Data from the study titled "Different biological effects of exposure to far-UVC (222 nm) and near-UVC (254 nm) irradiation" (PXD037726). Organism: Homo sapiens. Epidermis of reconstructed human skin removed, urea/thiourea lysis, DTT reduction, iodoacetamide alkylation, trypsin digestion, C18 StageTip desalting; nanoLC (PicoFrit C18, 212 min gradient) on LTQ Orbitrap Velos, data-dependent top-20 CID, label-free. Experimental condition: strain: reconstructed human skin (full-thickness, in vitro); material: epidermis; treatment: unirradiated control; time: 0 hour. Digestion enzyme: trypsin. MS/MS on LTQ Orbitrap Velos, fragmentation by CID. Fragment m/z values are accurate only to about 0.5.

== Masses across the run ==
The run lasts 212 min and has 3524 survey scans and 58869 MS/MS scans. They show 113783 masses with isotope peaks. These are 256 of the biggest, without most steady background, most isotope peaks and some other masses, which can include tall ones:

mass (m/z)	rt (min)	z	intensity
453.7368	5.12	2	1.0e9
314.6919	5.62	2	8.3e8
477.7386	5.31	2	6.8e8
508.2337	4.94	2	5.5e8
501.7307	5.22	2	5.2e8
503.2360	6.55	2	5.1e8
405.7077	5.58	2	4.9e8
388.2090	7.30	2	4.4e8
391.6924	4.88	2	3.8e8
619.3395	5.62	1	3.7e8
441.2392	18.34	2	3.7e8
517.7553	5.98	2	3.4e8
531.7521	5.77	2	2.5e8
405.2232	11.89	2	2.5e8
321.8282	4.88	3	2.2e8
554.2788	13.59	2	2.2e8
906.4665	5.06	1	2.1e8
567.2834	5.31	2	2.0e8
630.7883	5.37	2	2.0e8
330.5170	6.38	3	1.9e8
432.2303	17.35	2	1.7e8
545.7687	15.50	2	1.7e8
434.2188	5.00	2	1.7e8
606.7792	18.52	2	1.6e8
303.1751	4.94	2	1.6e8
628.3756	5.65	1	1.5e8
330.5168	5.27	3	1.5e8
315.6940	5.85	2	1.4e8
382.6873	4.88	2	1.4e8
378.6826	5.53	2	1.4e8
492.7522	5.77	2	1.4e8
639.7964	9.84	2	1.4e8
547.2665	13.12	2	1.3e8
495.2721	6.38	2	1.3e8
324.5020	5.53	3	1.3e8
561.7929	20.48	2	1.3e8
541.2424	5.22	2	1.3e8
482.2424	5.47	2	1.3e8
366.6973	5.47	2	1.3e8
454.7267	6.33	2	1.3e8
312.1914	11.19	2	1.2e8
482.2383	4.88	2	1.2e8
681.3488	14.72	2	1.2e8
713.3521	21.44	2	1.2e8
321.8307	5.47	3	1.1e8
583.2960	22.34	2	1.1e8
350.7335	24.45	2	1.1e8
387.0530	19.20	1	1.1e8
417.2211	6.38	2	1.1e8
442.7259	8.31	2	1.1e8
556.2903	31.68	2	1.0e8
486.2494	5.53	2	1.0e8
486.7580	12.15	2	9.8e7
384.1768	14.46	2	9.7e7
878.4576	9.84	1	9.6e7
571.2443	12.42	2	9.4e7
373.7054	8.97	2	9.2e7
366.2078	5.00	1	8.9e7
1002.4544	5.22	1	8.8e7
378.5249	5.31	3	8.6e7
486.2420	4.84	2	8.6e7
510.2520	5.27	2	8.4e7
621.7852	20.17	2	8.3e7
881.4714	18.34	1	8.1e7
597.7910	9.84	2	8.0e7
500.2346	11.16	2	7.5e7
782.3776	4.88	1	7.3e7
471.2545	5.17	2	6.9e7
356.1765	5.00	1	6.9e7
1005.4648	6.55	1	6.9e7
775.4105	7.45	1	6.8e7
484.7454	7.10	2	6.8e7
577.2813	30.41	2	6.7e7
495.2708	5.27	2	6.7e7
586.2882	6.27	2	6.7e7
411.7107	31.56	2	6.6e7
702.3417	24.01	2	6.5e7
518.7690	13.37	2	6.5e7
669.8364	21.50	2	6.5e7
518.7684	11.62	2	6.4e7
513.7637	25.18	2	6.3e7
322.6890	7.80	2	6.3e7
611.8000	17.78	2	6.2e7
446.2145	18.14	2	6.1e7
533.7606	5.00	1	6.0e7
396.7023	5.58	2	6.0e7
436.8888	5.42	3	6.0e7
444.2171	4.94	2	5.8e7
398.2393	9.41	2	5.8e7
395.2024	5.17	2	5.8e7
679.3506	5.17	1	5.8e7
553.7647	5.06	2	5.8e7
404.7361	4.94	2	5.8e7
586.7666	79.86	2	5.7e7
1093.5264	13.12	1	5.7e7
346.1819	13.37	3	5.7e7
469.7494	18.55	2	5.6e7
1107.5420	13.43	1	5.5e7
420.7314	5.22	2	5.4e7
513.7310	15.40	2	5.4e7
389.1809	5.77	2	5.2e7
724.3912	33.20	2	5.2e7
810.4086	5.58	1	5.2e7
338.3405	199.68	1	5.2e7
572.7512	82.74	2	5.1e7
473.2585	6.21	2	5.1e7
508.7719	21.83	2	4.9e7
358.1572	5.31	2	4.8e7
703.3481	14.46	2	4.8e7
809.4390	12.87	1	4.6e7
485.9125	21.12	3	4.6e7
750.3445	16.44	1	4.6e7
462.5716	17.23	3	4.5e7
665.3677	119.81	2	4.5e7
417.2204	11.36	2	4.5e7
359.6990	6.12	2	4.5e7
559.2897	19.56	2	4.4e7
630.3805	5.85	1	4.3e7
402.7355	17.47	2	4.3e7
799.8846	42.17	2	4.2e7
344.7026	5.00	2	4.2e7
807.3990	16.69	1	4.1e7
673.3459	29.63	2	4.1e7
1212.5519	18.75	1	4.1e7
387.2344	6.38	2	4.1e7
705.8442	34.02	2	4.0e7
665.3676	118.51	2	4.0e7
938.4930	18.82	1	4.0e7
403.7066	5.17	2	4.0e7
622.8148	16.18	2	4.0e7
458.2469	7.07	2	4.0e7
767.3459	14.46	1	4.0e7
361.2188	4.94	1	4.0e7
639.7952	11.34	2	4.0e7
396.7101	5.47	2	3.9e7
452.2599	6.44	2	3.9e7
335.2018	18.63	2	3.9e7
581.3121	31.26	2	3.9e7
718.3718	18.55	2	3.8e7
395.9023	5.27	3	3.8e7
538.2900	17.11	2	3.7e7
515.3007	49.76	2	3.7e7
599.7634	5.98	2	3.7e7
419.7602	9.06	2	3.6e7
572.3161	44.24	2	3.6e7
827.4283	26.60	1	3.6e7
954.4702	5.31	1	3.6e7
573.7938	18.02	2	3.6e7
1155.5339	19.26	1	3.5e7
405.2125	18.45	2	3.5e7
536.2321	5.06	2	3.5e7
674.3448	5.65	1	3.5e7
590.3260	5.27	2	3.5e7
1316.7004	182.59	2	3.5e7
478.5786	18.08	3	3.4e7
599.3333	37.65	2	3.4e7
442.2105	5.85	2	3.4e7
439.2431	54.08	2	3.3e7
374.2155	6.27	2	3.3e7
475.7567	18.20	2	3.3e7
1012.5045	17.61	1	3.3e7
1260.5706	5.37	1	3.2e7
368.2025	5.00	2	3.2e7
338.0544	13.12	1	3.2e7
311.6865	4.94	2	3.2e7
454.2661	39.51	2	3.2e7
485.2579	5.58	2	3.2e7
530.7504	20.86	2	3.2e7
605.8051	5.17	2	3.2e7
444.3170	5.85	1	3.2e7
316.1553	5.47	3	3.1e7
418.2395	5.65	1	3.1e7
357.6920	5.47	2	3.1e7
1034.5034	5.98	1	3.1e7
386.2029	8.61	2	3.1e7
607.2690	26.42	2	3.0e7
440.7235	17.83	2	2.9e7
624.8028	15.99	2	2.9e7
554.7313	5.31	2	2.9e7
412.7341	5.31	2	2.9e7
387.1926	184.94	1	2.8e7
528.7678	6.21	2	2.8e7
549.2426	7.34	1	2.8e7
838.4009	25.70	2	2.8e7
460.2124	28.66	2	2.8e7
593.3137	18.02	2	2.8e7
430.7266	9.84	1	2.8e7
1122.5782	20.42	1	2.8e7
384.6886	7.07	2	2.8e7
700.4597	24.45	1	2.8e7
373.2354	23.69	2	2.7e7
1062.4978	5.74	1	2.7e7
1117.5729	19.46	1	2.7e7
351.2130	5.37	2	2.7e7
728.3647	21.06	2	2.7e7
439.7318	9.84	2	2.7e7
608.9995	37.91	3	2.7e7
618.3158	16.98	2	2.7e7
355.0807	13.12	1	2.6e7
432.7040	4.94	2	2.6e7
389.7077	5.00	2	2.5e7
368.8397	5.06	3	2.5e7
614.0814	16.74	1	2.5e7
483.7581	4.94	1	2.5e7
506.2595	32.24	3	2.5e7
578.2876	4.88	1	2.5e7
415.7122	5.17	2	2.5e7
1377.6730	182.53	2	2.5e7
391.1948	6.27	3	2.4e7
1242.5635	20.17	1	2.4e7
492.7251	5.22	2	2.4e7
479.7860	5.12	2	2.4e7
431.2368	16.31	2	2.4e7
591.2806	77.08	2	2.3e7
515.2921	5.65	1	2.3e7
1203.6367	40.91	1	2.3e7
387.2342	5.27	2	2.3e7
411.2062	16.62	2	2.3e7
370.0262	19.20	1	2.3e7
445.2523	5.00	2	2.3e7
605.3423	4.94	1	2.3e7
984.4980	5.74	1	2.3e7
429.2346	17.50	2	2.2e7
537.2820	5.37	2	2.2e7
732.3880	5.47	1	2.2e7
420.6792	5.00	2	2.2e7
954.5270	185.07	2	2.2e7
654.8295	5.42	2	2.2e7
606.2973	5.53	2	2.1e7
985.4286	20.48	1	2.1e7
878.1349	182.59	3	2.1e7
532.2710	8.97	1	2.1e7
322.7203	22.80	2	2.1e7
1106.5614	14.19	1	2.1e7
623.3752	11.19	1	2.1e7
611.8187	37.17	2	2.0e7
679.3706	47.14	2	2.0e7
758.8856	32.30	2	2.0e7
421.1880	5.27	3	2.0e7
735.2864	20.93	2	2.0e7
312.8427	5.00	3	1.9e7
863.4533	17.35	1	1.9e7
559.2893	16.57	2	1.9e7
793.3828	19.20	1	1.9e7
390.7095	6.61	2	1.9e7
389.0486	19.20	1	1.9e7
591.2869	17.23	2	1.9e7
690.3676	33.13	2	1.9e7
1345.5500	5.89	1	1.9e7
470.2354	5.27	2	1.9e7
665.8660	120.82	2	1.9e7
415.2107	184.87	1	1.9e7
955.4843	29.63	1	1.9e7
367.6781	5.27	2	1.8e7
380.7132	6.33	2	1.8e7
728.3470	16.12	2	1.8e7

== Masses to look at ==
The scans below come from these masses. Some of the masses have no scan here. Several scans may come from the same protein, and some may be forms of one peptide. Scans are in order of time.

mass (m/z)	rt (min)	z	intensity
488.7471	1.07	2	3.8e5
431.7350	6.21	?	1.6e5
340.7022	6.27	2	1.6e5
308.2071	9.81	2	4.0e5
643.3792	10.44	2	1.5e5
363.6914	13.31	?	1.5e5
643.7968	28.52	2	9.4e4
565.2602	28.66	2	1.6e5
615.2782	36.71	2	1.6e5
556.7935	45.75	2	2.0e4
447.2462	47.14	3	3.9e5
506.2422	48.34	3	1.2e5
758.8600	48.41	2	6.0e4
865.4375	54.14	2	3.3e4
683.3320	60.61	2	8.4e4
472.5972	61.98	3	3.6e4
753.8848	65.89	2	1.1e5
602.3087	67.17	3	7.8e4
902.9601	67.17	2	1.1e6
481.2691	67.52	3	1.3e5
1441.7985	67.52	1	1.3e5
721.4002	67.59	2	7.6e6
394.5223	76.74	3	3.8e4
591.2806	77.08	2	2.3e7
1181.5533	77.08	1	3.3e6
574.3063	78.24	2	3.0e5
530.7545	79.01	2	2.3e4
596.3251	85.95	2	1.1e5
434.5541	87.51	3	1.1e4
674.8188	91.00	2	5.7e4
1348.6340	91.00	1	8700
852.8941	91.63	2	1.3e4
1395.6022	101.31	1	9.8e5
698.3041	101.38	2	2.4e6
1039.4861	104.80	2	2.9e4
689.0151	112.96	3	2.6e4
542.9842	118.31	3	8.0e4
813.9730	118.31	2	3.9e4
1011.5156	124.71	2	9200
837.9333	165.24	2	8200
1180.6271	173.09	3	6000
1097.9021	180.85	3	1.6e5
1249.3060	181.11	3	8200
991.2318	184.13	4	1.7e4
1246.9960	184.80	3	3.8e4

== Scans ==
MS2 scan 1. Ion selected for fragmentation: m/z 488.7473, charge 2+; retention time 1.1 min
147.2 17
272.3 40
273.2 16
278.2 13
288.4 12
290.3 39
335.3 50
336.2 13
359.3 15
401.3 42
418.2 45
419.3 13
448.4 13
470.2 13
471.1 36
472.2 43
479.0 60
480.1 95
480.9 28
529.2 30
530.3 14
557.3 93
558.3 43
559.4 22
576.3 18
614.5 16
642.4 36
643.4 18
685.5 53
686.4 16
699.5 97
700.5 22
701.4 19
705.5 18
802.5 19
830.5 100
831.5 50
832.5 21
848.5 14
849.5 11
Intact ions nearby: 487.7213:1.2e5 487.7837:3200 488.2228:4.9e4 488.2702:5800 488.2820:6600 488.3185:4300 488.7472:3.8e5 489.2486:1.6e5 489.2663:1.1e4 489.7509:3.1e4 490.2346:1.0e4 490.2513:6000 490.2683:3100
Assignment: RDEQLGMK - high, 99%
Peak labels:
| m/z | ion |
|---|---|
| 147.2 | y_1+ |
| 272.3 | b_2+ |
| 278.2 | y_2+ |
| 335.3 | y_3+ |
| 401.3 | b_3+ |
| 448.4 | y_4+ |
| 480.1 | parent-H2O++ |
| 529.2 | b_4+ |
| 530.3 | b_4+ iso1 |
| 576.3 | y_5+ |
| 614.5 | a_5+ |
| 642.4 | b_5+ |
| 643.4 | b_5+ iso1 |
| 699.5 | b_6+ |
| 700.5 | b_6+ iso1 |
| 705.5 | y_6+ |
| 802.5 | y_7-H2O+ or a_7+ |
| 830.5 | b_7+ |
| 831.5 | b_7+ iso1 |

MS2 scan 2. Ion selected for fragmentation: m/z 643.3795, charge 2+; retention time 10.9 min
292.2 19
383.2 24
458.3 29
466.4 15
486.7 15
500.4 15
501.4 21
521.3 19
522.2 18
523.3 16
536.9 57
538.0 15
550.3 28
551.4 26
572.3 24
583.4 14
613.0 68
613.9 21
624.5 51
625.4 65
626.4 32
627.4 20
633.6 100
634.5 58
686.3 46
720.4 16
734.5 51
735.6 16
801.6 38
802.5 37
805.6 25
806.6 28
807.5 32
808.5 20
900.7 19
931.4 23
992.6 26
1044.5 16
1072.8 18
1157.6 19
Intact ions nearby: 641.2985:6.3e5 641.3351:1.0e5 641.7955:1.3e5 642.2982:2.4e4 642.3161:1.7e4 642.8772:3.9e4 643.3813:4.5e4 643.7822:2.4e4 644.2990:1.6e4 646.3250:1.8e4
Assignment: KLLEESKVSPR - fairly high, 85%
Peak labels:
| m/z | ion |
|---|---|
| 458.3 | y_4+ |
| 466.4 | b_4-H2O+ or y_8++ |
| 931.4 | y_8+ |
| 1044.5 | y_9+ |
| 1157.6 | y_10+ |

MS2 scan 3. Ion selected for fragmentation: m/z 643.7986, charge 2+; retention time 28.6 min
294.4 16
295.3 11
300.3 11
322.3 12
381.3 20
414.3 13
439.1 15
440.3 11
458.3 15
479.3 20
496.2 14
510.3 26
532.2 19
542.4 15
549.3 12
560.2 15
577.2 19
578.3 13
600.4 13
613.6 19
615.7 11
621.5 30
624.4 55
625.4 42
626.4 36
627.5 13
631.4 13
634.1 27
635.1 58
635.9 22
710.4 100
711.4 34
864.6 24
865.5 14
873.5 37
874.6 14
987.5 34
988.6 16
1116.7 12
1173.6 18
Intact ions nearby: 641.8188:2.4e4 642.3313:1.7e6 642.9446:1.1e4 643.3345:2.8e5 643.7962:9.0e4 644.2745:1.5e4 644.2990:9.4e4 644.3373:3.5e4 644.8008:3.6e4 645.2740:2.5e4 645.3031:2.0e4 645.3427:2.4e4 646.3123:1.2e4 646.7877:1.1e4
Assignment: LGENYAEEYAK - high, 99%
Peak labels:
| m/z | ion |
|---|---|
| 300.3 | b_3+ |
| 381.3 | y_3+ |
| 414.3 | b_4+ |
| 510.3 | y_4+ |
| 549.3 | a_5+ |
| 577.2 | b_5+ |
| 631.4 | b_6-NH3+ |
| 635.1 | parent-H2O++ |
| 710.4 | y_6+ |
| 711.4 | y_6+ iso1 |
| 873.5 | y_7+ |
| 874.6 | y_7+ iso1 |
| 987.5 | y_8+ |
| 988.6 | y_8+ iso1 |
| 1116.7 | y_9+ |
| 1173.6 | y_10+ |

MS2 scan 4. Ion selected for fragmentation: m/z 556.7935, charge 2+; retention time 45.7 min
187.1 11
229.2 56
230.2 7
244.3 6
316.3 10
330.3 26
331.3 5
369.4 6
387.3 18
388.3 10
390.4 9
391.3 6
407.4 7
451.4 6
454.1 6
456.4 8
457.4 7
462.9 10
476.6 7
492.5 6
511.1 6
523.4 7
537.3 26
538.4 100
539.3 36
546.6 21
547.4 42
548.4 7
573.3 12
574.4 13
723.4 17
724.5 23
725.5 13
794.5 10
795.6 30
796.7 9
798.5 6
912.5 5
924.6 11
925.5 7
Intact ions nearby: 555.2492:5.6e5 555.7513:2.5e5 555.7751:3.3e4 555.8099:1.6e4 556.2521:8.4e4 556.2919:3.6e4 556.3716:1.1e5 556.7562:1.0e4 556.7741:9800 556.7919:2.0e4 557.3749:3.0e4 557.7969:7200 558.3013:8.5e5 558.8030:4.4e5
Assignment: SLPRGPDSQR - fairly high, 90%
Peak labels:
| m/z | ion |
|---|---|
| 330.3 | y_6++ |
| 390.4 | y_3+ |
| 547.4 | parent-H2O++ |
| 723.4 | b_7+ |
| 798.5 | y_7-NH3+ |
| 912.5 | y_8+ |

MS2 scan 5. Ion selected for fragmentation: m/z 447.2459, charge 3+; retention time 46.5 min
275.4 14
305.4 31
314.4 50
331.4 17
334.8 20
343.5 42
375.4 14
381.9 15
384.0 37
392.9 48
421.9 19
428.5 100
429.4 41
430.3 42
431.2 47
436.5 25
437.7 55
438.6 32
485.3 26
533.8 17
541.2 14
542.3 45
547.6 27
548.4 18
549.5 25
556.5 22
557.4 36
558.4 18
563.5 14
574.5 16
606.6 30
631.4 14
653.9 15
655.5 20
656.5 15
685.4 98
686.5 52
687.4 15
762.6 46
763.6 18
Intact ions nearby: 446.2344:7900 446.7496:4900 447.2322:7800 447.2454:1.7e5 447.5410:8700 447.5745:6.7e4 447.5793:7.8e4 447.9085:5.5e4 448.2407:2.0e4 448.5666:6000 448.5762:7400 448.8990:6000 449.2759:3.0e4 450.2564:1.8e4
Assignment: KQEVDSAPQLPK - low, 55%
Peak labels:
| m/z | ion |
|---|---|
| 428.5 | y_8++ or b_8++ |
| 485.3 | y_4+ or b_4+ |
| 542.3 | y_10++ |
| 606.6 | y_11++ |

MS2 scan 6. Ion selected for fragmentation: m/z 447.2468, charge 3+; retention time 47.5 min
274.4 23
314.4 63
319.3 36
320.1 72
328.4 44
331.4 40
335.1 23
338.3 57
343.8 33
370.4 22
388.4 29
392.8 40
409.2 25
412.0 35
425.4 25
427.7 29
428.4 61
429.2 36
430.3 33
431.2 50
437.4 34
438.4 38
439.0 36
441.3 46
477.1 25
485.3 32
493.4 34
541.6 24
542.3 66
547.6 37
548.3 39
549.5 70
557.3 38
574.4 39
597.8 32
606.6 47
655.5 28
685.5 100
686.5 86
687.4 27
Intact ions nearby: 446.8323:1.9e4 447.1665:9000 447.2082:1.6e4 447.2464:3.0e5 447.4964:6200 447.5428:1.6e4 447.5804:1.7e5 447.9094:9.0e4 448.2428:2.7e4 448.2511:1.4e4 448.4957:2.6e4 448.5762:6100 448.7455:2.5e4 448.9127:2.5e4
Assignment: KQEVDSAPQLPK - medium, 75%
Peak labels:
| m/z | ion |
|---|---|
| 428.4 | y_8++ or b_8++ |
| 441.3 | parent-H2O+++ |
| 485.3 | y_4+ or b_4+ |
| 542.3 | y_10++ |
| 606.6 | y_11++ |

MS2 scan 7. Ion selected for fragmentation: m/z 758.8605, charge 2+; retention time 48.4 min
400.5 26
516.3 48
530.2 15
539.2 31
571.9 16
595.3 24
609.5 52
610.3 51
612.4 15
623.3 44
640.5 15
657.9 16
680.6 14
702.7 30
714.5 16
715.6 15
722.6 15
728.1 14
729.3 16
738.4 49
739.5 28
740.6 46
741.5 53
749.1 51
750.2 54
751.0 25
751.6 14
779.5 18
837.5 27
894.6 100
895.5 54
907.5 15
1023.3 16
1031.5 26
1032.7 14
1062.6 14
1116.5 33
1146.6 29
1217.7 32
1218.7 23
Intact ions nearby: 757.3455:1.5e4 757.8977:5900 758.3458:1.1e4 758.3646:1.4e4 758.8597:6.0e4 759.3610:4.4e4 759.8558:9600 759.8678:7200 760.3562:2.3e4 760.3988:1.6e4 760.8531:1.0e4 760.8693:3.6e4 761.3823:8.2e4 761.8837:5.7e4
Assignment: LWADHGVQAC(+57.02)FGR - high, 99%
Peak labels:
| m/z | ion |
|---|---|
| 516.3 | y_9++ |
| 539.2 | y_4+ |
| 609.5 | y_11++ |
| 623.3 | b_5+ |
| 702.7 | y_12++ |
| 738.4 | y_6+ |
| 739.5 | y_6+ iso1 |
| 750.2 | parent-H2O++ |
| 779.5 | b_7+ |
| 837.5 | y_7+ |
| 894.6 | y_8+ |
| 895.5 | y_8+ iso1 |
| 907.5 | b_8+ |
| 1031.5 | y_9+ |
| 1032.7 | y_9+ iso1 |
| 1146.6 | y_10+ |
| 1217.7 | y_11+ |
| 1218.7 | y_11+ iso1 |

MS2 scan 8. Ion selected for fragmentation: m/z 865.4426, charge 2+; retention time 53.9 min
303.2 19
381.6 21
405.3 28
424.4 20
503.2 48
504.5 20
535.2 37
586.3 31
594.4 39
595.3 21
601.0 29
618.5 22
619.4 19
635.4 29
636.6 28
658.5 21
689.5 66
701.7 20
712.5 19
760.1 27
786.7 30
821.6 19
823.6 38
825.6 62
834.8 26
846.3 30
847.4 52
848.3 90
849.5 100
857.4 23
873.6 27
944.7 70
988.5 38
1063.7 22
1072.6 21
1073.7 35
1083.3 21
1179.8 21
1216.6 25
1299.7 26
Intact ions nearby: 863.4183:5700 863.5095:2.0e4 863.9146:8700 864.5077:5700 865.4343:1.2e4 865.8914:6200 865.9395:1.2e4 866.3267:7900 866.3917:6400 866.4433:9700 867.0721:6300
Assignment: KQCANLQAAIADAEQR - high, 99%
Peak labels:
| m/z | ion |
|---|---|
| 303.2 | y_2+ |
| 503.2 | y_4+ |
| 618.5 | y_5+ |
| 658.5 | b_6+ |
| 689.5 | y_6+ |
| 786.7 | b_7+ |
| 857.4 | b_8+ |
| 873.6 | y_8+ |
| 944.7 | y_9+ |
| 1072.6 | y_10+ |
| 1299.7 | y_12+ |

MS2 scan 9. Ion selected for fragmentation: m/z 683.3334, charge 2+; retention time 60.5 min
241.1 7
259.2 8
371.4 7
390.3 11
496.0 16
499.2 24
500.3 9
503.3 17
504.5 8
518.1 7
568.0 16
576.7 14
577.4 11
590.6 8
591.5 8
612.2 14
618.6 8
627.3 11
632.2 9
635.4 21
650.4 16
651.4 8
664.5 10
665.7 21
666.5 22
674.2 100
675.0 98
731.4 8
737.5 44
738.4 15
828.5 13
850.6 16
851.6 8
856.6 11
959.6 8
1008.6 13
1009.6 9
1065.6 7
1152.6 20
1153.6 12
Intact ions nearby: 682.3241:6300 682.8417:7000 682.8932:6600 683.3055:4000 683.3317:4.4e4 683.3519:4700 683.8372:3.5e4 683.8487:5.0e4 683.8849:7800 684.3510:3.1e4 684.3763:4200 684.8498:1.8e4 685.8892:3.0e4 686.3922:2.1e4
Assignment: QEEELSFLQDK - high, 99%
Peak labels:
| m/z | ion |
|---|---|
| 241.1 | b_2-NH3+ |
| 390.3 | y_3+ |
| 499.2 | b_4-NH3+ |
| 500.3 | b_4-NH3+ iso1 |
| 503.3 | y_4+ |
| 612.2 | b_5-NH3+ |
| 650.4 | y_5+ |
| 651.4 | y_5+ iso1 |
| 674.2 | parent-H2O++ |
| 737.5 | y_6+ |
| 738.4 | y_6+ iso1 |
| 850.6 | y_7+ |
| 851.6 | y_7+ iso1 |
| 959.6 | b_8-NH3+ |

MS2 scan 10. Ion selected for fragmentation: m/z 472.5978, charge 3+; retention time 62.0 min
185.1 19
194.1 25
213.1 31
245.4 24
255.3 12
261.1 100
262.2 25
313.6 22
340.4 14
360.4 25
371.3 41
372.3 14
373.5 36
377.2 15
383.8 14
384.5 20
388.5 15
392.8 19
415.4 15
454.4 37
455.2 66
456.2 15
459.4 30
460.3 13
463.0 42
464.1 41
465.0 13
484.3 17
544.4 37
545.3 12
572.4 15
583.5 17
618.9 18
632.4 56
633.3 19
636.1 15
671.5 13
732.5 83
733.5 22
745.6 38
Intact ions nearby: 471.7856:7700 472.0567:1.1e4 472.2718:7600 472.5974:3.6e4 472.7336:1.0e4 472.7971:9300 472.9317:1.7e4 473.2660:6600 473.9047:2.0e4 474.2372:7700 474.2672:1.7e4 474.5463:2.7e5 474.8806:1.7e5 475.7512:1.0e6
Assignment: DKEPLISFLEPK - medium, 65%
Peak labels:
| m/z | ion |
|---|---|
| 373.5 | y_3+ |
| 583.5 | b_5+ |

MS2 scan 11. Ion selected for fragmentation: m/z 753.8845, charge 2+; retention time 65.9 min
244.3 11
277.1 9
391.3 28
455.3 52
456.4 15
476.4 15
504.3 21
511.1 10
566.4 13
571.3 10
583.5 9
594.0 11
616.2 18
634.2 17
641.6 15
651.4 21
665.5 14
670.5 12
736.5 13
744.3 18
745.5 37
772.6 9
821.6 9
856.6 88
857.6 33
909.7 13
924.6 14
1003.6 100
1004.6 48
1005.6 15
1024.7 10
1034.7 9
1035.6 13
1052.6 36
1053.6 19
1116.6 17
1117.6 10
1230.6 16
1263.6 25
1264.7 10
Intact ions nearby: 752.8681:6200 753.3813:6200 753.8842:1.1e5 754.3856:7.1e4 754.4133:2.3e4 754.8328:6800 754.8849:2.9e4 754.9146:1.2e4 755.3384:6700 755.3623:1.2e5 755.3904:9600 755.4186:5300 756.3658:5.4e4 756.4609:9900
Assignment: YLNIFGESQPNPK - high, 99%
Peak labels:
| m/z | ion |
|---|---|
| 244.3 | y_2+ |
| 277.1 | b_2+ |
| 391.3 | b_3+ |
| 455.3 | y_4+ |
| 456.4 | y_4+ iso1 |
| 476.4 | a_4+ |
| 504.3 | b_4+ |
| 566.4 | y_5-NH3+ |
| 583.5 | y_5+ |
| 616.2 | y_11++ |
| 651.4 | b_5+ |
| 670.5 | y_6+ |
| 856.6 | y_8+ |
| 857.6 | y_8+ iso1 |
| 924.6 | b_8+ |
| 1003.6 | y_9+ |
| 1004.6 | y_9+ iso1 |
| 1034.7 | b_9-H2O+ |
| 1035.6 | b_9-NH3+ |
| 1052.6 | b_9+ |
| 1053.6 | b_9+ iso1 |
| 1116.6 | y_10+ |
| 1117.6 | y_10+ iso1 |
| 1230.6 | y_11+ |
| 1263.6 | b_11+ |
| 1264.7 | b_11+ iso1 |

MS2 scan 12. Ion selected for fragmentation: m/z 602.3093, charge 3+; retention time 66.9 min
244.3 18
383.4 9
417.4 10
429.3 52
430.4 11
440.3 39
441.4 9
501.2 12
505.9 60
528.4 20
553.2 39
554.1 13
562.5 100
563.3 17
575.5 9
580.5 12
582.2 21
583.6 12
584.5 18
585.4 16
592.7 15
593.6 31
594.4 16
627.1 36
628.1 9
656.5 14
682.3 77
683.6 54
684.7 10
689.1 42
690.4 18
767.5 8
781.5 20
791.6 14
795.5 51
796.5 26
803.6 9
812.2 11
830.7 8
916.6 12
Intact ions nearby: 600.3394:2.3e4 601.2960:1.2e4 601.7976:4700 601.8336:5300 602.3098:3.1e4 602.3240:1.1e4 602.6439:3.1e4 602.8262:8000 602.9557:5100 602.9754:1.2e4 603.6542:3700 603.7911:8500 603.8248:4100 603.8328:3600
Assignment: (-17.03)-QEAQLELPEQQVGQPK - high, 99%
Peak labels:
| m/z | ion |
|---|---|
| 244.3 | y_2+ |
| 429.3 | y_4+ |
| 430.4 | y_4+ iso1 |
| 440.3 | b_4+ |
| 441.4 | b_4+ iso1 |
| 505.9 | y_9++ |
| 528.4 | y_5+ |
| 553.2 | b_5+ |
| 554.1 | b_5+ iso1 |
| 562.5 | y_10++ |
| 575.5 | b_10++ |
| 627.1 | y_11++ |
| 656.5 | y_6+ |
| 682.3 | b_6+ |
| 683.6 | y_12++ |
| 689.1 | b_12++ |
| 767.5 | y_7-NH3+ or a_7+ |
| 781.5 | b_14++ |
| 795.5 | b_7+ |
| 796.5 | b_7+ iso1 |

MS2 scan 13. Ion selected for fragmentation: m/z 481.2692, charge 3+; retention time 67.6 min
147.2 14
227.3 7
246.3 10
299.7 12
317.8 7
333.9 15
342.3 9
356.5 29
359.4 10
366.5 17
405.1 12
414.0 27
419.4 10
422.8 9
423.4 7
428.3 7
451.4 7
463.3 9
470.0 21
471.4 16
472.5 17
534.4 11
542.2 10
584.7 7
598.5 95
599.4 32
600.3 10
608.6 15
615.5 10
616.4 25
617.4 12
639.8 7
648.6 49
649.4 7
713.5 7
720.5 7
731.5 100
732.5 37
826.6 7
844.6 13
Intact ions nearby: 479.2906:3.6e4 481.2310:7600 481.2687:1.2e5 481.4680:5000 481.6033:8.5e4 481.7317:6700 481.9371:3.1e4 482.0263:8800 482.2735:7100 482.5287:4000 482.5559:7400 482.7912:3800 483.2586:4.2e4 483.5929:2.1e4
Assignment: LLDQQLDQELVK - high, 99%
Peak labels:
| m/z | ion |
|---|---|
| 147.2 | y_1+ |
| 227.3 | b_2+ |
| 246.3 | y_2+ |
| 342.3 | b_3+ |
| 356.5 | b_6++ |
| 359.4 | y_3+ |
| 366.5 | y_6++ |
| 414.0 | b_7++ or y_7-H2O++ |
| 422.8 | y_7++ |
| 471.4 | y_4-NH3+ |
| 598.5 | b_5+ |
| 599.4 | b_5+ iso1 |
| 608.6 | y_10++ |
| 616.4 | y_5+ |
| 617.4 | y_5+ iso1 |
| 648.6 | b_11++ |
| 713.5 | y_6-H2O+ |
| 731.5 | y_6+ |
| 732.5 | y_6+ iso1 |
| 826.6 | b_7+ |
| 844.6 | y_7+ |

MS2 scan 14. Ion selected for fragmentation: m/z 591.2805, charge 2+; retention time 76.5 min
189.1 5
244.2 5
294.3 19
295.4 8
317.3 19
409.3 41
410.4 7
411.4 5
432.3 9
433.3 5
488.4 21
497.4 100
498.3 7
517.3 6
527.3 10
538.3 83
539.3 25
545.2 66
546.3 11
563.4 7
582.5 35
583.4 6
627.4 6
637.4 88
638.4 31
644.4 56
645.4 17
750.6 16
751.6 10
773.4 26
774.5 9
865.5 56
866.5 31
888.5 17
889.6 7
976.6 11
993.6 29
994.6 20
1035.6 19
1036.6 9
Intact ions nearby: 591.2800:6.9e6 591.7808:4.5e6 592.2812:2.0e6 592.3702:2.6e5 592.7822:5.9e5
Assignment: GMQDLVEDFK - high, 99%
Peak labels:
| m/z | ion |
|---|---|
| 189.1 | b_2+ |
| 294.3 | y_2+ |
| 317.3 | b_3+ |
| 409.3 | y_3+ |
| 410.4 | y_3+ iso1 |
| 432.3 | b_4+ |
| 488.4 | y_8-H2O++ |
| 497.4 | y_8++ |
| 517.3 | a_5+ |
| 527.3 | b_5-H2O+ |
| 538.3 | y_4+ |
| 539.3 | y_4+ iso1 |
| 545.2 | b_5+ |
| 546.3 | b_5+ iso1 |
| 582.5 | parent-H2O++ |
| 627.4 | b_6-NH3+ |
| 637.4 | y_5+ |
| 638.4 | y_5+ iso1 |
| 644.4 | b_6+ |
| 645.4 | b_6+ iso1 |
| 750.6 | y_6+ |
| 751.6 | y_6+ iso1 |
| 773.4 | b_7+ |
| 774.5 | b_7+ iso1 |
| 865.5 | y_7+ |
| 866.5 | y_7+ iso1 |
| 888.5 | b_8+ |
| 889.6 | b_8+ iso1 |
| 976.6 | y_8-NH3+ |
| 993.6 | y_8+ |
| 994.6 | y_8+ iso1 |
| 1035.6 | b_9+ |
| 1036.6 | b_9+ iso1 |

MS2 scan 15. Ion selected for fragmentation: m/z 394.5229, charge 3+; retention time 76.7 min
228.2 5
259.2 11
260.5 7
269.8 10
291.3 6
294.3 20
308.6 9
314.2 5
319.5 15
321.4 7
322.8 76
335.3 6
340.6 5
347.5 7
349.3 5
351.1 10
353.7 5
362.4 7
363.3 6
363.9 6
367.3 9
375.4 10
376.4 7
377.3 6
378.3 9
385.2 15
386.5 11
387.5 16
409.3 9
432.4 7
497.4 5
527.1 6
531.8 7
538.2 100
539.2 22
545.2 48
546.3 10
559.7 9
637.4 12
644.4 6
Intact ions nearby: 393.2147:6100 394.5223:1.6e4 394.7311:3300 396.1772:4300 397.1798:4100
Same neutral mass as scan 14, in a different charge state and at about the same time. The peaks in common include that scan's b_4+, b_5+, b_6+, y_2+, y_3+, y_4+, y_5+ and y_8++.
Assignment: GMQDLVEDFK - high, 99%
Peak labels:
| m/z | ion |
|---|---|
| 269.8 | y_4++ |
| 294.3 | y_2+ |
| 319.5 | y_5++ |
| 322.8 | b_6++ |
| 378.3 | b_7-H2O++ |
| 387.5 | b_7++ |
| 409.3 | y_3+ |
| 432.4 | b_4+ |
| 497.4 | y_8++ |
| 538.2 | y_4+ |
| 539.2 | y_4+ iso1 |
| 545.2 | b_5+ |
| 546.3 | b_5+ iso1 |
| 637.4 | y_5+ |
| 644.4 | b_6+ |

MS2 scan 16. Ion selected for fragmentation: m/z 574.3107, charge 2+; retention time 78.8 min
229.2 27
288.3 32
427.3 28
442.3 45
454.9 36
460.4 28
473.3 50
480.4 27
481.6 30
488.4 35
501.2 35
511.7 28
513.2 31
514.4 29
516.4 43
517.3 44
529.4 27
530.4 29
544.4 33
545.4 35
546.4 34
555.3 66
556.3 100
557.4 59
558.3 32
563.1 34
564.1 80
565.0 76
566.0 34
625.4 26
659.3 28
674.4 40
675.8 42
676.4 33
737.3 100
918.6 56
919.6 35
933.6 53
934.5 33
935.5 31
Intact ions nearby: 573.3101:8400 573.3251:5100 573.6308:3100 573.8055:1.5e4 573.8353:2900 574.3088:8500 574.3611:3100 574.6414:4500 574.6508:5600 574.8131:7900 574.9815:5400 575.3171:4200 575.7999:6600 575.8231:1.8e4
Assignment: VFNQQATLAR - low, 55%; else DIDEVSSLLR via the M+1 peak - very low, 20%
Another sequence also explains some of the peaks.
Peak labels, assuming the first:
| m/z | ion |
|---|---|
| 229.2 | b_2-H2O+ or y_2-NH3+ |
| 460.4 | y_4+ |
| 659.3 | y_6+ |

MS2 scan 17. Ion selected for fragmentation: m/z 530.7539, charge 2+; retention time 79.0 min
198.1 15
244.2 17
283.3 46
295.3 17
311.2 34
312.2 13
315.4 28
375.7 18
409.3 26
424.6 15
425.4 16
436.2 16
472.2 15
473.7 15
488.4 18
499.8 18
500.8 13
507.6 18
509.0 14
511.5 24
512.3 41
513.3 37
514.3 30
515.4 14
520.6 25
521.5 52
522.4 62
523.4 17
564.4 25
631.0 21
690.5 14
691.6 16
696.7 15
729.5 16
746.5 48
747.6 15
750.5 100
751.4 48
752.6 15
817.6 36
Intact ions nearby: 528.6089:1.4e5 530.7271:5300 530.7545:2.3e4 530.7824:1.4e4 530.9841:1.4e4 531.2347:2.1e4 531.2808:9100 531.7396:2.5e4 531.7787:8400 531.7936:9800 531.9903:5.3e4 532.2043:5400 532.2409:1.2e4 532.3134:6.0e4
Assignment: YFWQNFR - fairly high, 85%
Peak labels:
| m/z | ion |
|---|---|
| 283.3 | a_2+ |
| 311.2 | b_2+ |
| 436.2 | y_3+ |
| 521.5 | parent-H2O++ |
| 564.4 | y_4+ |
| 750.5 | y_5+ |
| 751.4 | y_5+ iso1 |

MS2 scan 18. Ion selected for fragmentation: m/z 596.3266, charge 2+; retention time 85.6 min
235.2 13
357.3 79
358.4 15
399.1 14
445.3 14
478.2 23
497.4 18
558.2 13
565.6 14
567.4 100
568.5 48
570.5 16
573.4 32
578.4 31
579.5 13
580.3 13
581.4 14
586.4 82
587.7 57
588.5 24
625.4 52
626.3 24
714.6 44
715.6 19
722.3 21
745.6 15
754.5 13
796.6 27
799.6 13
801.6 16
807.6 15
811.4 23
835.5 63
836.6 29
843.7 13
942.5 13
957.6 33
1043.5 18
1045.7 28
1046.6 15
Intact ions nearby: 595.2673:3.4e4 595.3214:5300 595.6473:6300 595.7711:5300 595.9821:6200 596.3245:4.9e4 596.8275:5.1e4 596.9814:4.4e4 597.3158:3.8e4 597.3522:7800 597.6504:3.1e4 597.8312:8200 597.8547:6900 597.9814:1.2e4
Assignment: FSDQFPLPLK - high, 99%
Peak labels:
| m/z | ion |
|---|---|
| 235.2 | b_2+ |
| 357.3 | y_3+ |
| 358.4 | y_3+ iso1 |
| 478.2 | b_4+ |
| 567.4 | y_5+ |
| 568.5 | y_5+ iso1 |
| 587.7 | parent-H2O++ |
| 625.4 | b_5+ |
| 626.3 | b_5+ iso1 |
| 714.6 | y_6+ |
| 715.6 | y_6+ iso1 |
| 722.3 | b_6+ |
| 835.5 | b_7+ |
| 836.6 | b_7+ iso1 |
| 957.6 | y_8+ |
| 1045.7 | b_9+ |
| 1046.6 | b_9+ iso1 |

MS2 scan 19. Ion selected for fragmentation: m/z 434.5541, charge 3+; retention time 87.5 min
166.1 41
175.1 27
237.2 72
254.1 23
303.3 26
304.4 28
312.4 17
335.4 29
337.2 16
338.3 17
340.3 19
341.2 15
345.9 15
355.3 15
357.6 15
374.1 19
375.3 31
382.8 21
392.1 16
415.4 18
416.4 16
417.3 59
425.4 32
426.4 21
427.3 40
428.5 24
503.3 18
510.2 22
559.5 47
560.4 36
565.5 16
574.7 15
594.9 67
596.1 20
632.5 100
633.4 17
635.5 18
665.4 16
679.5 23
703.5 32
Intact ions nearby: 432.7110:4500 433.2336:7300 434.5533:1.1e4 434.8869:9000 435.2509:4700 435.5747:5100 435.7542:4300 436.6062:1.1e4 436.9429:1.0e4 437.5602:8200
Assignment: (-17.03)-QAIELVESGGMGK - medium, 75%
Peak labels:
| m/z | ion |
|---|---|
| 382.8 | y_8++ |
| 392.1 | y_4+ |
| 425.4 | b_4+ |
| 427.3 | b_8++ |
| 665.4 | y_7+ |

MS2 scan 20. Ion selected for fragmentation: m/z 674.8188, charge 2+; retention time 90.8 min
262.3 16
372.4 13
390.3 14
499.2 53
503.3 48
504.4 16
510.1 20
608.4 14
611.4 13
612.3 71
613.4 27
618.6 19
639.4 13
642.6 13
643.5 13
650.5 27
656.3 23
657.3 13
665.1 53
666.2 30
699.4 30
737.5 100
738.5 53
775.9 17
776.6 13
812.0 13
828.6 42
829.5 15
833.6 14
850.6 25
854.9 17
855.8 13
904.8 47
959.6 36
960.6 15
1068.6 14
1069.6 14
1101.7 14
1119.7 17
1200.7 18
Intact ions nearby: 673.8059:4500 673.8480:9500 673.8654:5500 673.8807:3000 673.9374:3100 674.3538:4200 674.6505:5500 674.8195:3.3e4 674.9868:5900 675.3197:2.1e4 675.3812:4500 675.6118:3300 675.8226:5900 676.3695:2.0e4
Against scan 9, this peptide measures about 17.03 Da lighter. The peaks in common include scan 9's y_3+, y_4+, y_5+, y_6+ and y_7+.
Assignment: (-17.03)-QEEELSFLQDK - high, 99%
Peak labels:
| m/z | ion |
|---|---|
| 262.3 | y_2+ |
| 372.4 | y_3-H2O+ |
| 390.3 | y_3+ |
| 499.2 | b_4+ |
| 503.3 | y_4+ |
| 504.4 | y_4+ iso1 |
| 612.3 | b_5+ |
| 613.4 | b_5+ iso1 |
| 650.5 | y_5+ |
| 699.4 | b_6+ |
| 737.5 | y_6+ |
| 738.5 | y_6+ iso1 |
| 828.6 | b_7-H2O+ |
| 829.5 | b_7-H2O+ iso1 |
| 850.6 | y_7+ |
| 959.6 | b_8+ |
| 960.6 | b_8+ iso1 |

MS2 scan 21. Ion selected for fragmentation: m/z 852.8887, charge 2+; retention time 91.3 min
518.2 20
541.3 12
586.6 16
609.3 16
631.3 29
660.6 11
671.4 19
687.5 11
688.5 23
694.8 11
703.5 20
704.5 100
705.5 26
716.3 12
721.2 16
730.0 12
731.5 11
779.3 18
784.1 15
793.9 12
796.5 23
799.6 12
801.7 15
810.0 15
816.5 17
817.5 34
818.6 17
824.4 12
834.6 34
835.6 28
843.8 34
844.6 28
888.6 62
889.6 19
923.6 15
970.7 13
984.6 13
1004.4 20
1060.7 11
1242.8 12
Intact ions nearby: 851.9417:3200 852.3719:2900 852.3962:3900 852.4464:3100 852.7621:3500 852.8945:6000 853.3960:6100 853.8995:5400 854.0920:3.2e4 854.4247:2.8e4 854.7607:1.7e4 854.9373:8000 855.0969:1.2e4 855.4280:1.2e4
Assignment: IPTMGC(+57.02)LDLPGEDMR - fairly high, 90%
Peak labels:
| m/z | ion |
|---|---|
| 660.6 | b_6+ |
| 687.5 | y_6-NH3+ |
| 704.5 | y_6+ |
| 705.5 | y_6+ iso1 |
| 796.5 | y_14++ |
| 799.6 | y_7-H2O+ |
| 817.5 | y_7+ |
| 818.6 | y_7+ iso1 |
| 843.8 | parent-H2O++ |
| 888.6 | b_8+ |
| 889.6 | b_8+ iso1 |

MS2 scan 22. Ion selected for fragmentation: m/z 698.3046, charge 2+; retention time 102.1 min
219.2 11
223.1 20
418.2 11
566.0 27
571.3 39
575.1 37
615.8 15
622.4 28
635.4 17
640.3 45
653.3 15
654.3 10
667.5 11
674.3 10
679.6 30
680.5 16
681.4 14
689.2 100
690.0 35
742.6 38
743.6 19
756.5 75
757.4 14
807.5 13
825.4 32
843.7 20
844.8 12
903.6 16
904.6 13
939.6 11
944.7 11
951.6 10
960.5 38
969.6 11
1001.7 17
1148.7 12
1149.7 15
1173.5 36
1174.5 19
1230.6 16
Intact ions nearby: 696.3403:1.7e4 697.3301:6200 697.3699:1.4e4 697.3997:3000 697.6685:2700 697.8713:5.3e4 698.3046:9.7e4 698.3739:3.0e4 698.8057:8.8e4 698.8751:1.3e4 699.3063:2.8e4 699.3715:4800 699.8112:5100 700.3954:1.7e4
Assignment: (+42.01)-M(+15.99)GFSTADGGGGPGAR - fairly high, 90%
Peak labels:
| m/z | ion |
|---|---|
| 219.2 | a_2+ |
| 571.3 | y_7+ |
| 635.4 | b_6-H2O+ |
| 653.3 | b_6+ |
| 689.2 | parent-H2O++ |
| 807.5 | b_8-H2O+ |
| 825.4 | b_8+ |
| 939.6 | b_10+ |
| 1149.7 | y_13+ |

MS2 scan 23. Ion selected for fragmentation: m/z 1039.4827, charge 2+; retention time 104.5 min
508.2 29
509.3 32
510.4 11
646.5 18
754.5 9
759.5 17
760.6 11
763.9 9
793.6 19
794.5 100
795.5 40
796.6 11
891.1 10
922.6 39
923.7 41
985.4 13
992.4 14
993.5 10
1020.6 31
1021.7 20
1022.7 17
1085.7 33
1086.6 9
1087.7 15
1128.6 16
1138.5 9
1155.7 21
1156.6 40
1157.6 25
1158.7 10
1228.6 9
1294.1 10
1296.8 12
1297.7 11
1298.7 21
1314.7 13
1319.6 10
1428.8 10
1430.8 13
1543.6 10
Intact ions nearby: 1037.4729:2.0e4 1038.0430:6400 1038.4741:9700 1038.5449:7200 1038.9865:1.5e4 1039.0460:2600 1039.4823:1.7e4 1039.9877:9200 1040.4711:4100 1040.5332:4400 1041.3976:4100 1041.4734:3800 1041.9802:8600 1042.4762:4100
Assignment: EYQLNDSAAYYLNDLER via the M+1 peak - fairly high, 85%
Peak labels:
| m/z | ion |
|---|---|
| 646.5 | y_5+ |
| 759.5 | y_6+ |
| 760.6 | y_6+ iso1 |
| 922.6 | y_7+ |
| 992.4 | b_9+ |
| 993.5 | b_9+ iso1 |
| 1085.7 | y_8+ |
| 1086.6 | y_8+ iso1 |
| 1138.5 | b_10-NH3+ or y_9-H2O+ |
| 1155.7 | b_10+ |
| 1156.6 | y_9+ |
| 1157.6 | y_9+ iso1 |
| 1296.8 | y_11-H2O+ |
| 1297.7 | y_11-H2O+ iso1 |
| 1314.7 | y_11+ |
| 1543.6 | y_13+ |

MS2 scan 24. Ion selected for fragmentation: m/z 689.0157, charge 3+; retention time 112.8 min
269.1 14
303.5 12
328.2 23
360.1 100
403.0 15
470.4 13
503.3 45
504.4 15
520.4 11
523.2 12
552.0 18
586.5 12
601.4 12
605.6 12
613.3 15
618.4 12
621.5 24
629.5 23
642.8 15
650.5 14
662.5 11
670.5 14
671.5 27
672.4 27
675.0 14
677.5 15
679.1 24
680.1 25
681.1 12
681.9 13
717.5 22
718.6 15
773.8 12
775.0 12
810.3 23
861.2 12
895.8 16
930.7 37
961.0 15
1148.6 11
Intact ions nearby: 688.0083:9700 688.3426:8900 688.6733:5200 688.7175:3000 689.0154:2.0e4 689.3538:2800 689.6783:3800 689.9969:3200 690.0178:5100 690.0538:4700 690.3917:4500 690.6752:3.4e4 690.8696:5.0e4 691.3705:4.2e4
Assignment: DRFWLVINQEGNM(+15.99)VTAR - fairly high, 85%
Peak labels:
| m/z | ion |
|---|---|
| 360.1 | b_5++ |
| 523.2 | b_8++ |
| 680.1 | b_11++ |
| 810.3 | b_13++ |
| 930.7 | b_7+ |

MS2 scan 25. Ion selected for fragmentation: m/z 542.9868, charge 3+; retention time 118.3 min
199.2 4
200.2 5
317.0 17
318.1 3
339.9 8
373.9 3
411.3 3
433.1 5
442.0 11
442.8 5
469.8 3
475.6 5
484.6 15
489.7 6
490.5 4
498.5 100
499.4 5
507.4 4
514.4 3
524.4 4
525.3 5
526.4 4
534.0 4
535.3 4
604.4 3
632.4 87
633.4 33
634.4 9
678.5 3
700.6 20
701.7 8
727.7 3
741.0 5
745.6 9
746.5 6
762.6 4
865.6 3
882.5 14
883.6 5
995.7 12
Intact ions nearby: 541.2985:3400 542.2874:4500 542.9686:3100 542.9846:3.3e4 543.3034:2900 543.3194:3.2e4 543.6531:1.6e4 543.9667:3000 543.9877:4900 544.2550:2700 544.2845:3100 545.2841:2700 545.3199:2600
Assignment: IHSVLQGFIPLFQK - fairly high, 90%
Peak labels:
| m/z | ion |
|---|---|
| 317.0 | y_5++ |
| 339.9 | b_6++ |
| 442.0 | b_8++ |
| 475.6 | y_8++ |
| 498.5 | b_9++ |
| 535.3 | y_4+ |
| 632.4 | y_5+ |
| 633.4 | y_5+ iso1 |
| 678.5 | b_6+ |
| 741.0 | b_13++ |
| 745.6 | y_6+ |
| 882.5 | b_8+ |
| 883.6 | b_8+ iso1 |
| 995.7 | b_9+ |

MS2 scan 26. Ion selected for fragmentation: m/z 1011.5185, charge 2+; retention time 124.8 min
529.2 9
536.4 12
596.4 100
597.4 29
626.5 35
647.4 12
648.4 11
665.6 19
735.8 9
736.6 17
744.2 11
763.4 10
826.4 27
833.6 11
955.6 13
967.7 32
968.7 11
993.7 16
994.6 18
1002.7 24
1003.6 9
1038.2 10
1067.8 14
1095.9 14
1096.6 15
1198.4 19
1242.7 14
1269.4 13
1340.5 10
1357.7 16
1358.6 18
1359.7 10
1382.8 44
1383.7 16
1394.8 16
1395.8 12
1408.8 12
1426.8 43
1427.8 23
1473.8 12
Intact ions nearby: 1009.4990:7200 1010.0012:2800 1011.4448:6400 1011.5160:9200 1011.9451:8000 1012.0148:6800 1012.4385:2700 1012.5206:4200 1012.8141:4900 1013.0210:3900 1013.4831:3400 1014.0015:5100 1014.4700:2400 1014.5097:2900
Assignment: YFDLTPSMAGIMVPPVQR - fairly high, 90%
Peak labels:
| m/z | ion |
|---|---|
| 596.4 | y_5+ |
| 597.4 | y_5+ iso1 |
| 826.4 | y_7+ |
| 955.6 | b_8+ |
| 1002.7 | parent-H2O++ |
| 1067.8 | y_10+ |
| 1198.4 | y_11+ |
| 1382.8 | y_13+ |
| 1383.7 | y_13+ iso1 |
| 1408.8 | b_13-H2O+ |
| 1426.8 | b_13+ |
| 1427.8 | b_13+ iso1 |

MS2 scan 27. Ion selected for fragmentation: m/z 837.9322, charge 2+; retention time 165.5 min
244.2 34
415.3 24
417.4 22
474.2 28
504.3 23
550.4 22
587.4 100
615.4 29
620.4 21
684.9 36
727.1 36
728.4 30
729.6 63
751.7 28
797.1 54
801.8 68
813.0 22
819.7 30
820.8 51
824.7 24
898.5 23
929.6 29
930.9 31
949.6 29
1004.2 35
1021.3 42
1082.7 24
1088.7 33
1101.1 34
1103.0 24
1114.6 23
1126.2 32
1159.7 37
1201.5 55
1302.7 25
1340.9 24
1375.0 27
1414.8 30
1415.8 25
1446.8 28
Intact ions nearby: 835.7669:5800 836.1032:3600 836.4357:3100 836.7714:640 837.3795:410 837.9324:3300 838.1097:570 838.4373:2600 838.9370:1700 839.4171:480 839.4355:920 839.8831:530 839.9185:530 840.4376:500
Assignment: (+42.01)-MDWGTLQTILGGVNK - high, 99%
Peak labels:
| m/z | ion |
|---|---|
| 417.4 | y_4+ |
| 474.2 | y_5+ |
| 504.3 | a_4+ |
| 587.4 | y_6+ |
| 615.4 | b_5-H2O+ |
| 728.4 | b_6-H2O+ |
| 751.7 | y_14++ |
| 801.8 | y_8+ |
| 929.6 | y_9+ |
| 1088.7 | b_9+ |
| 1201.5 | b_10+ |
| 1414.8 | b_13+ |
| 1415.8 | b_13+ iso1 |

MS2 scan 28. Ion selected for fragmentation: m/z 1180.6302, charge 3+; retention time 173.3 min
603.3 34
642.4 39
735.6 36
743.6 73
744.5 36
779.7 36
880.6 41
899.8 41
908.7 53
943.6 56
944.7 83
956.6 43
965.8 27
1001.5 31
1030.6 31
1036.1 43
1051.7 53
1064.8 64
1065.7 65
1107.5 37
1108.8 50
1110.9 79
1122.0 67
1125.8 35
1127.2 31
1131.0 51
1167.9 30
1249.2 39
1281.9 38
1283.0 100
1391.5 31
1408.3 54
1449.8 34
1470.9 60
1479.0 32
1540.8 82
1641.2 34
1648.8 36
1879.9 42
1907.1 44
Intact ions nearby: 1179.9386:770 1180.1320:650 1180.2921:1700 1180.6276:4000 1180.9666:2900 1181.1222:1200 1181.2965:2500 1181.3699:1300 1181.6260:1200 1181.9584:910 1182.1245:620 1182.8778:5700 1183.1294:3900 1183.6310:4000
Assignment: ASFANEDGQVSPGSLLLAGAIAGMPAASLVTPADVIK via the M+1 peak - very low, 25%; else ASFAN(+0.98)EDGQVSPGSLLLAGAIAGMPAASLVTPADVIK - very low, 15%; else ASFANEDGQ(+0.98)VSPGSLLLAGAIAGMPAASLVTPADVIK - very low, 10%
Peak labels, assuming the first:
| m/z | ion |
|---|---|
| 642.4 | y_6+ |
| 735.6 | y_15++ or b_7+ |
| 743.6 | y_7+ |
| 744.5 | y_7+ iso1 |
| 943.6 | b_20++ |
| 1001.5 | b_10-H2O+ |
| 1167.9 | y_12-NH3+ |
| 1249.2 | b_27++ |
| 1281.9 | y_13+ |
| 1540.8 | y_16+ |

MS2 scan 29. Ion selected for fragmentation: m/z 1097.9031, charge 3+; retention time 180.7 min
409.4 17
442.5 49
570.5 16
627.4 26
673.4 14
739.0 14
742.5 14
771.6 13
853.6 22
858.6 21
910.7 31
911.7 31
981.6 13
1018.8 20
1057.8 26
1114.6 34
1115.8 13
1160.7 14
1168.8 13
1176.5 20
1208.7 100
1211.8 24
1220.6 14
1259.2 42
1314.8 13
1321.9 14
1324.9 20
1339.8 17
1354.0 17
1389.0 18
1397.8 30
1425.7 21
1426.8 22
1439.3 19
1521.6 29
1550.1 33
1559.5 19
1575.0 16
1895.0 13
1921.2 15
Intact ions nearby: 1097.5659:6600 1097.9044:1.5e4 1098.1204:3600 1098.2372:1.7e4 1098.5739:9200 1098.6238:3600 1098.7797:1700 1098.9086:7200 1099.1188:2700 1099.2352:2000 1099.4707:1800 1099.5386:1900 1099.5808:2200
Assignment: STLITDGSTPIN(+0.98)LFNTAFGLLGM(+15.99)GPEGQPLGR - medium, 65%; else STLITDGSTPINLFN(+0.98)TAFGLLGM(+15.99)GPEGQPLGR - very low, 15%
Same sequence; the site is what is uncertain.
Peak labels, assuming the first:
| m/z | ion |
|---|---|
| 442.5 | y_4+ |
| 570.5 | y_5+ |
| 627.4 | y_6+ |
| 853.6 | y_8+ |
| 858.6 | b_9-H2O+ |
| 910.7 | y_9+ |
| 1057.8 | y_10+ |
| 1114.6 | y_11+ |
| 1208.7 | y_23++ |
| 1220.6 | b_24++ |
| 1259.2 | y_24++ |
| 1314.8 | b_13+ |
| 1389.0 | y_27++ |
| 1397.8 | y_14+ |
| 1425.7 | b_28++ |
| 1439.3 | y_28++ |
| 1559.5 | b_31++ |
| 1895.0 | b_18+ |

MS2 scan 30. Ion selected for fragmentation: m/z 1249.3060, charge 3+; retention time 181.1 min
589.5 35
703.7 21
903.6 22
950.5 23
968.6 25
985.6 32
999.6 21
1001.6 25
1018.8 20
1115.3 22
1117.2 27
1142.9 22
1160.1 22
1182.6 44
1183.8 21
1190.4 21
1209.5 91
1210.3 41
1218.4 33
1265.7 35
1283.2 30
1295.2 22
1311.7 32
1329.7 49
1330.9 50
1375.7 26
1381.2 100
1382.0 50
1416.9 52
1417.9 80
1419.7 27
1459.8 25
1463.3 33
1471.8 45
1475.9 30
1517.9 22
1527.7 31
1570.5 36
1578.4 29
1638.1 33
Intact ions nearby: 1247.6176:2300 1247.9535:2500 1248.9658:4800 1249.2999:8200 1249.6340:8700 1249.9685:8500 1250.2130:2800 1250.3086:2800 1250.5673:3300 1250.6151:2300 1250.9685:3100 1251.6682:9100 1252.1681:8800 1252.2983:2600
Assignment: TYNDLSQYPVFPWVLQDYVSPTLDLSNPAVFR via the M+1 peak - low, 40%; else TYNDLSQYPVFPWVLQ(+0.98)DYVSPTLDLSNPAVFR - low, 40%
A deamidated peptide is hard to tell from a heavier isotope of the unmodified one.
Peak labels, assuming the first:
| m/z | ion |
|---|---|
| 589.5 | y_5+ |
| 703.7 | y_6+ |
| 903.6 | y_8+ |
| 968.6 | b_8-NH3+ |
| 985.6 | b_8+ |
| 1001.6 | y_9-NH3+ |
| 1018.8 | y_9+ |
| 1209.5 | y_21++ |
| 1329.7 | y_12+ |
| 1381.2 | y_24++ |
| 1416.9 | y_13+ |

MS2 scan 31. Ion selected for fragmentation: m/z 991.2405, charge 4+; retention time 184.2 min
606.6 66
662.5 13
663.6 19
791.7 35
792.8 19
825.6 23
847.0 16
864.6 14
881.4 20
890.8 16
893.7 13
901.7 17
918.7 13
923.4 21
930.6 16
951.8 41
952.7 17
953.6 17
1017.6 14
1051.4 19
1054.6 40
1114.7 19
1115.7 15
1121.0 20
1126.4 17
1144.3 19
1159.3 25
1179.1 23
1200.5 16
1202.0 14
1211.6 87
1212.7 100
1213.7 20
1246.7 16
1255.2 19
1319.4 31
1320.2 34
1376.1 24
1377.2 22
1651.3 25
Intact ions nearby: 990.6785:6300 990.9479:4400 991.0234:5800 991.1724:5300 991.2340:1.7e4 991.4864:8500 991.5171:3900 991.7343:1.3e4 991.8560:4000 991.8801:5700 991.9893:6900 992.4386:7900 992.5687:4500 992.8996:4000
Assignment: DEDKDLFPLLEC(+57.02)LSSVATALQSGFLPYC(+57.02)EPVYQR via the M+1 peak - low, 55%
Peak labels:
| m/z | ion |
|---|---|
| 606.6 | y_9++ |
| 662.5 | y_5+ |
| 791.7 | y_6+ |
| 792.8 | y_6+ iso1 |
| 951.8 | y_7+ |
| 952.7 | y_7+ iso1 |
| 1017.6 | b_18++ |
| 1114.7 | y_8+ |
| 1115.7 | y_8+ iso1 |
| 1211.6 | y_9+ |
| 1319.4 | b_24++ |
| 1376.1 | b_25++ |

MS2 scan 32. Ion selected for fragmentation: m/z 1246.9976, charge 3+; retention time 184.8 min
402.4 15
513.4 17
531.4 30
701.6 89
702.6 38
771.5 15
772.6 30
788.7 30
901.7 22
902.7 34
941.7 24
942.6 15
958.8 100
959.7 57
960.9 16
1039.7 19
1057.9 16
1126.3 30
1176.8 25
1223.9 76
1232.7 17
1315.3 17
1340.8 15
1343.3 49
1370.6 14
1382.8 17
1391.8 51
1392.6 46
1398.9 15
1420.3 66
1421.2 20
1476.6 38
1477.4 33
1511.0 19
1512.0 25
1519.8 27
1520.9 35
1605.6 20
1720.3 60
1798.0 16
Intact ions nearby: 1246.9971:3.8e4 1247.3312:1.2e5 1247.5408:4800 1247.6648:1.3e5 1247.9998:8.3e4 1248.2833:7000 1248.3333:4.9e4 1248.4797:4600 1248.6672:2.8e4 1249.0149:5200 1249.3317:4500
Assignment: EGVFPLQPELLSSLGDEELTLTEALVGLSGLEVQR - fairly high, 90%
Peak labels:
| m/z | ion |
|---|---|
| 402.4 | y_3+ |
| 513.4 | y_4-H2O+ or b_5-NH3+ |
| 531.4 | y_4+ |
| 701.6 | y_6+ |
| 702.6 | y_6+ iso1 |
| 771.5 | b_7+ |
| 788.7 | y_7+ |
| 901.7 | y_8+ |
| 941.7 | y_9-NH3+ |
| 942.6 | y_9-NH3+ iso1 |
| 958.8 | y_9+ |
| 959.7 | y_9+ iso1 |
| 1039.7 | y_10-H2O+ |
| 1057.9 | y_10+ |
| 1223.9 | b_11+ |
| 1315.3 | y_25++ |
| 1476.6 | b_28++ |
| 1511.0 | b_14+ |
| 1519.8 | b_29++ |

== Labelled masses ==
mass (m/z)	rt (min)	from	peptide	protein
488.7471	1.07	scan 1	RDEQLGMK	IVL
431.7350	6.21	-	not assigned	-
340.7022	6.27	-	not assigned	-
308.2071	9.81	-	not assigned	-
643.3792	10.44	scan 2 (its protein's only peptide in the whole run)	KLLEESKVSPR	TCERG1L (rests on one peptide)
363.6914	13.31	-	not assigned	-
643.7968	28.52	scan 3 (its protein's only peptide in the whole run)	LGENYAEEYAK	DUOXA1 (rests on one peptide)
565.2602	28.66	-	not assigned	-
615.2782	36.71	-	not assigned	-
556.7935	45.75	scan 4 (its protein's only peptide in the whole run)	SLPRGPDSQR	MXRA5 (rests on one peptide)
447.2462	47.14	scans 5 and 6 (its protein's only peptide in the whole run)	KQEVDSAPQLPK (uncertain)	EFCAB12, if the peptide is right (rests on one peptide)
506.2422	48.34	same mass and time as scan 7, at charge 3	LWADHGVQAC(+57.02)FGR	GNAI2
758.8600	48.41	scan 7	LWADHGVQAC(+57.02)FGR	GNAI2
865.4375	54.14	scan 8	KQCANLQAAIADAEQR	KRT6A (or a close relative)
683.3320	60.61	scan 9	QEEELSFLQDK	PPL
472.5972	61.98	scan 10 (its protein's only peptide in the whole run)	DKEPLISFLEPK (uncertain)	ZFHX4, if the peptide is right (rests on one peptide)
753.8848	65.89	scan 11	YLNIFGESQPNPK	SLC25A13
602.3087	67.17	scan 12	(-17.03)-QEAQLELPEQQVGQPK	IVL
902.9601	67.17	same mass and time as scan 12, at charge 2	(-17.03)-QEAQLELPEQQVGQPK	IVL
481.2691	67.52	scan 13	LLDQQLDQELVK	IVL
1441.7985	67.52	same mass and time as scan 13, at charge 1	LLDQQLDQELVK	IVL
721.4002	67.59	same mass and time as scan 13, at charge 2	LLDQQLDQELVK	IVL
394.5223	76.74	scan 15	GMQDLVEDFK	KRT6A (or a close relative)
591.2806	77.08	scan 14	GMQDLVEDFK	KRT6A (or a close relative)
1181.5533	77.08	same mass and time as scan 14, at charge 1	GMQDLVEDFK	KRT6A (or a close relative)
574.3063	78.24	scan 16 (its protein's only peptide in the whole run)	VFNQQATLAR (uncertain)	ZNF860, if the peptide is right (rests on one peptide)
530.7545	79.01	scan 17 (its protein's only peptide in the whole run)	YFWQNFR	SASH1 (rests on one peptide)
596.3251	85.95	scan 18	FSDQFPLPLK	TNPO1
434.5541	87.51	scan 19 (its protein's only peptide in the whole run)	(-17.03)-QAIELVESGGMGK (uncertain)	SLC9A1, if the peptide is right (rests on one peptide)
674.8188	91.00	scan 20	(-17.03)-QEEELSFLQDK	PPL
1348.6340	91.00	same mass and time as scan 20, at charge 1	(-17.03)-QEEELSFLQDK	PPL
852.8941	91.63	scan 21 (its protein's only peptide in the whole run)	IPTMGC(+57.02)LDLPGEDMR	RNF39 (rests on one peptide)
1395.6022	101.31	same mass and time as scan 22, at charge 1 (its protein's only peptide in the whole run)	(+42.01)-M(+15.99)GFSTADGGGGPGAR	PLEKHG4B (rests on one peptide)
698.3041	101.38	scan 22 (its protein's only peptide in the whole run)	(+42.01)-M(+15.99)GFSTADGGGGPGAR	PLEKHG4B (rests on one peptide)
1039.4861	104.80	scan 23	EYQLNDSAAYYLNDLER via the M+1 peak	GNAI2
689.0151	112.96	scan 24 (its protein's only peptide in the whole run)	DRFWLVINQEGNM(+15.99)VTAR	MTARC1 (rests on one peptide)
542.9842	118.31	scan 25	IHSVLQGFIPLFQK	TMEM40
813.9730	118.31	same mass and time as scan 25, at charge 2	IHSVLQGFIPLFQK	TMEM40
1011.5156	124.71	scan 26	YFDLTPSMAGIMVPPVQR	NBEAL2
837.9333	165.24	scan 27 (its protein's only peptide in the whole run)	(+42.01)-MDWGTLQTILGGVNK	GJB2 (rests on one peptide)
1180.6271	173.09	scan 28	ASFANEDGQVSPGSLLLAGAIAGMPAASLVTPADVIK via the M+1 peak (only a guess)	SLC25A13, if the peptide is right
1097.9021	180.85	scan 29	STLITDGSTPIN(+0.98)LFNTAFGLLGM(+15.99)GPEGQPLGR (uncertain)	MVP, if the peptide is right
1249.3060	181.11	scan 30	TYNDLSQYPVFPWVLQDYVSPTLDLSNPAVFR via the M+1 peak (only a guess)	NBEAL2, if the peptide is right
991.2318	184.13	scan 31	DEDKDLFPLLEC(+57.02)LSSVATALQSGFLPYC(+57.02)EPVYQR via the M+1 peak (uncertain)	TNPO1 (or a close relative), if the peptide is right
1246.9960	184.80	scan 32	EGVFPLQPELLSSLGDEELTLTEALVGLSGLEVQR	GSDMA

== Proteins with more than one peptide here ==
- Scans 1, 12 and 13: 3 peptides of Involucrin (IVL, P07476). These scans cover residues 129-148 and 486-501 of its 585 residues.
- Scans 7 and 23: 2 peptides of Guanine nucleotide-binding protein G(i) subunit alpha-2 (GNAI2, P04899). These scans cover residues 131-143 and 146-162 of its 355 residues.
- Scans 8, 14 and 15: 2 peptides of Keratin, type II cytoskeletal 6A (KRT6A, P02538). These scans cover residues 241-250 and 400-415 of its 564 residues. 1 of the peptides could also come from a close relative.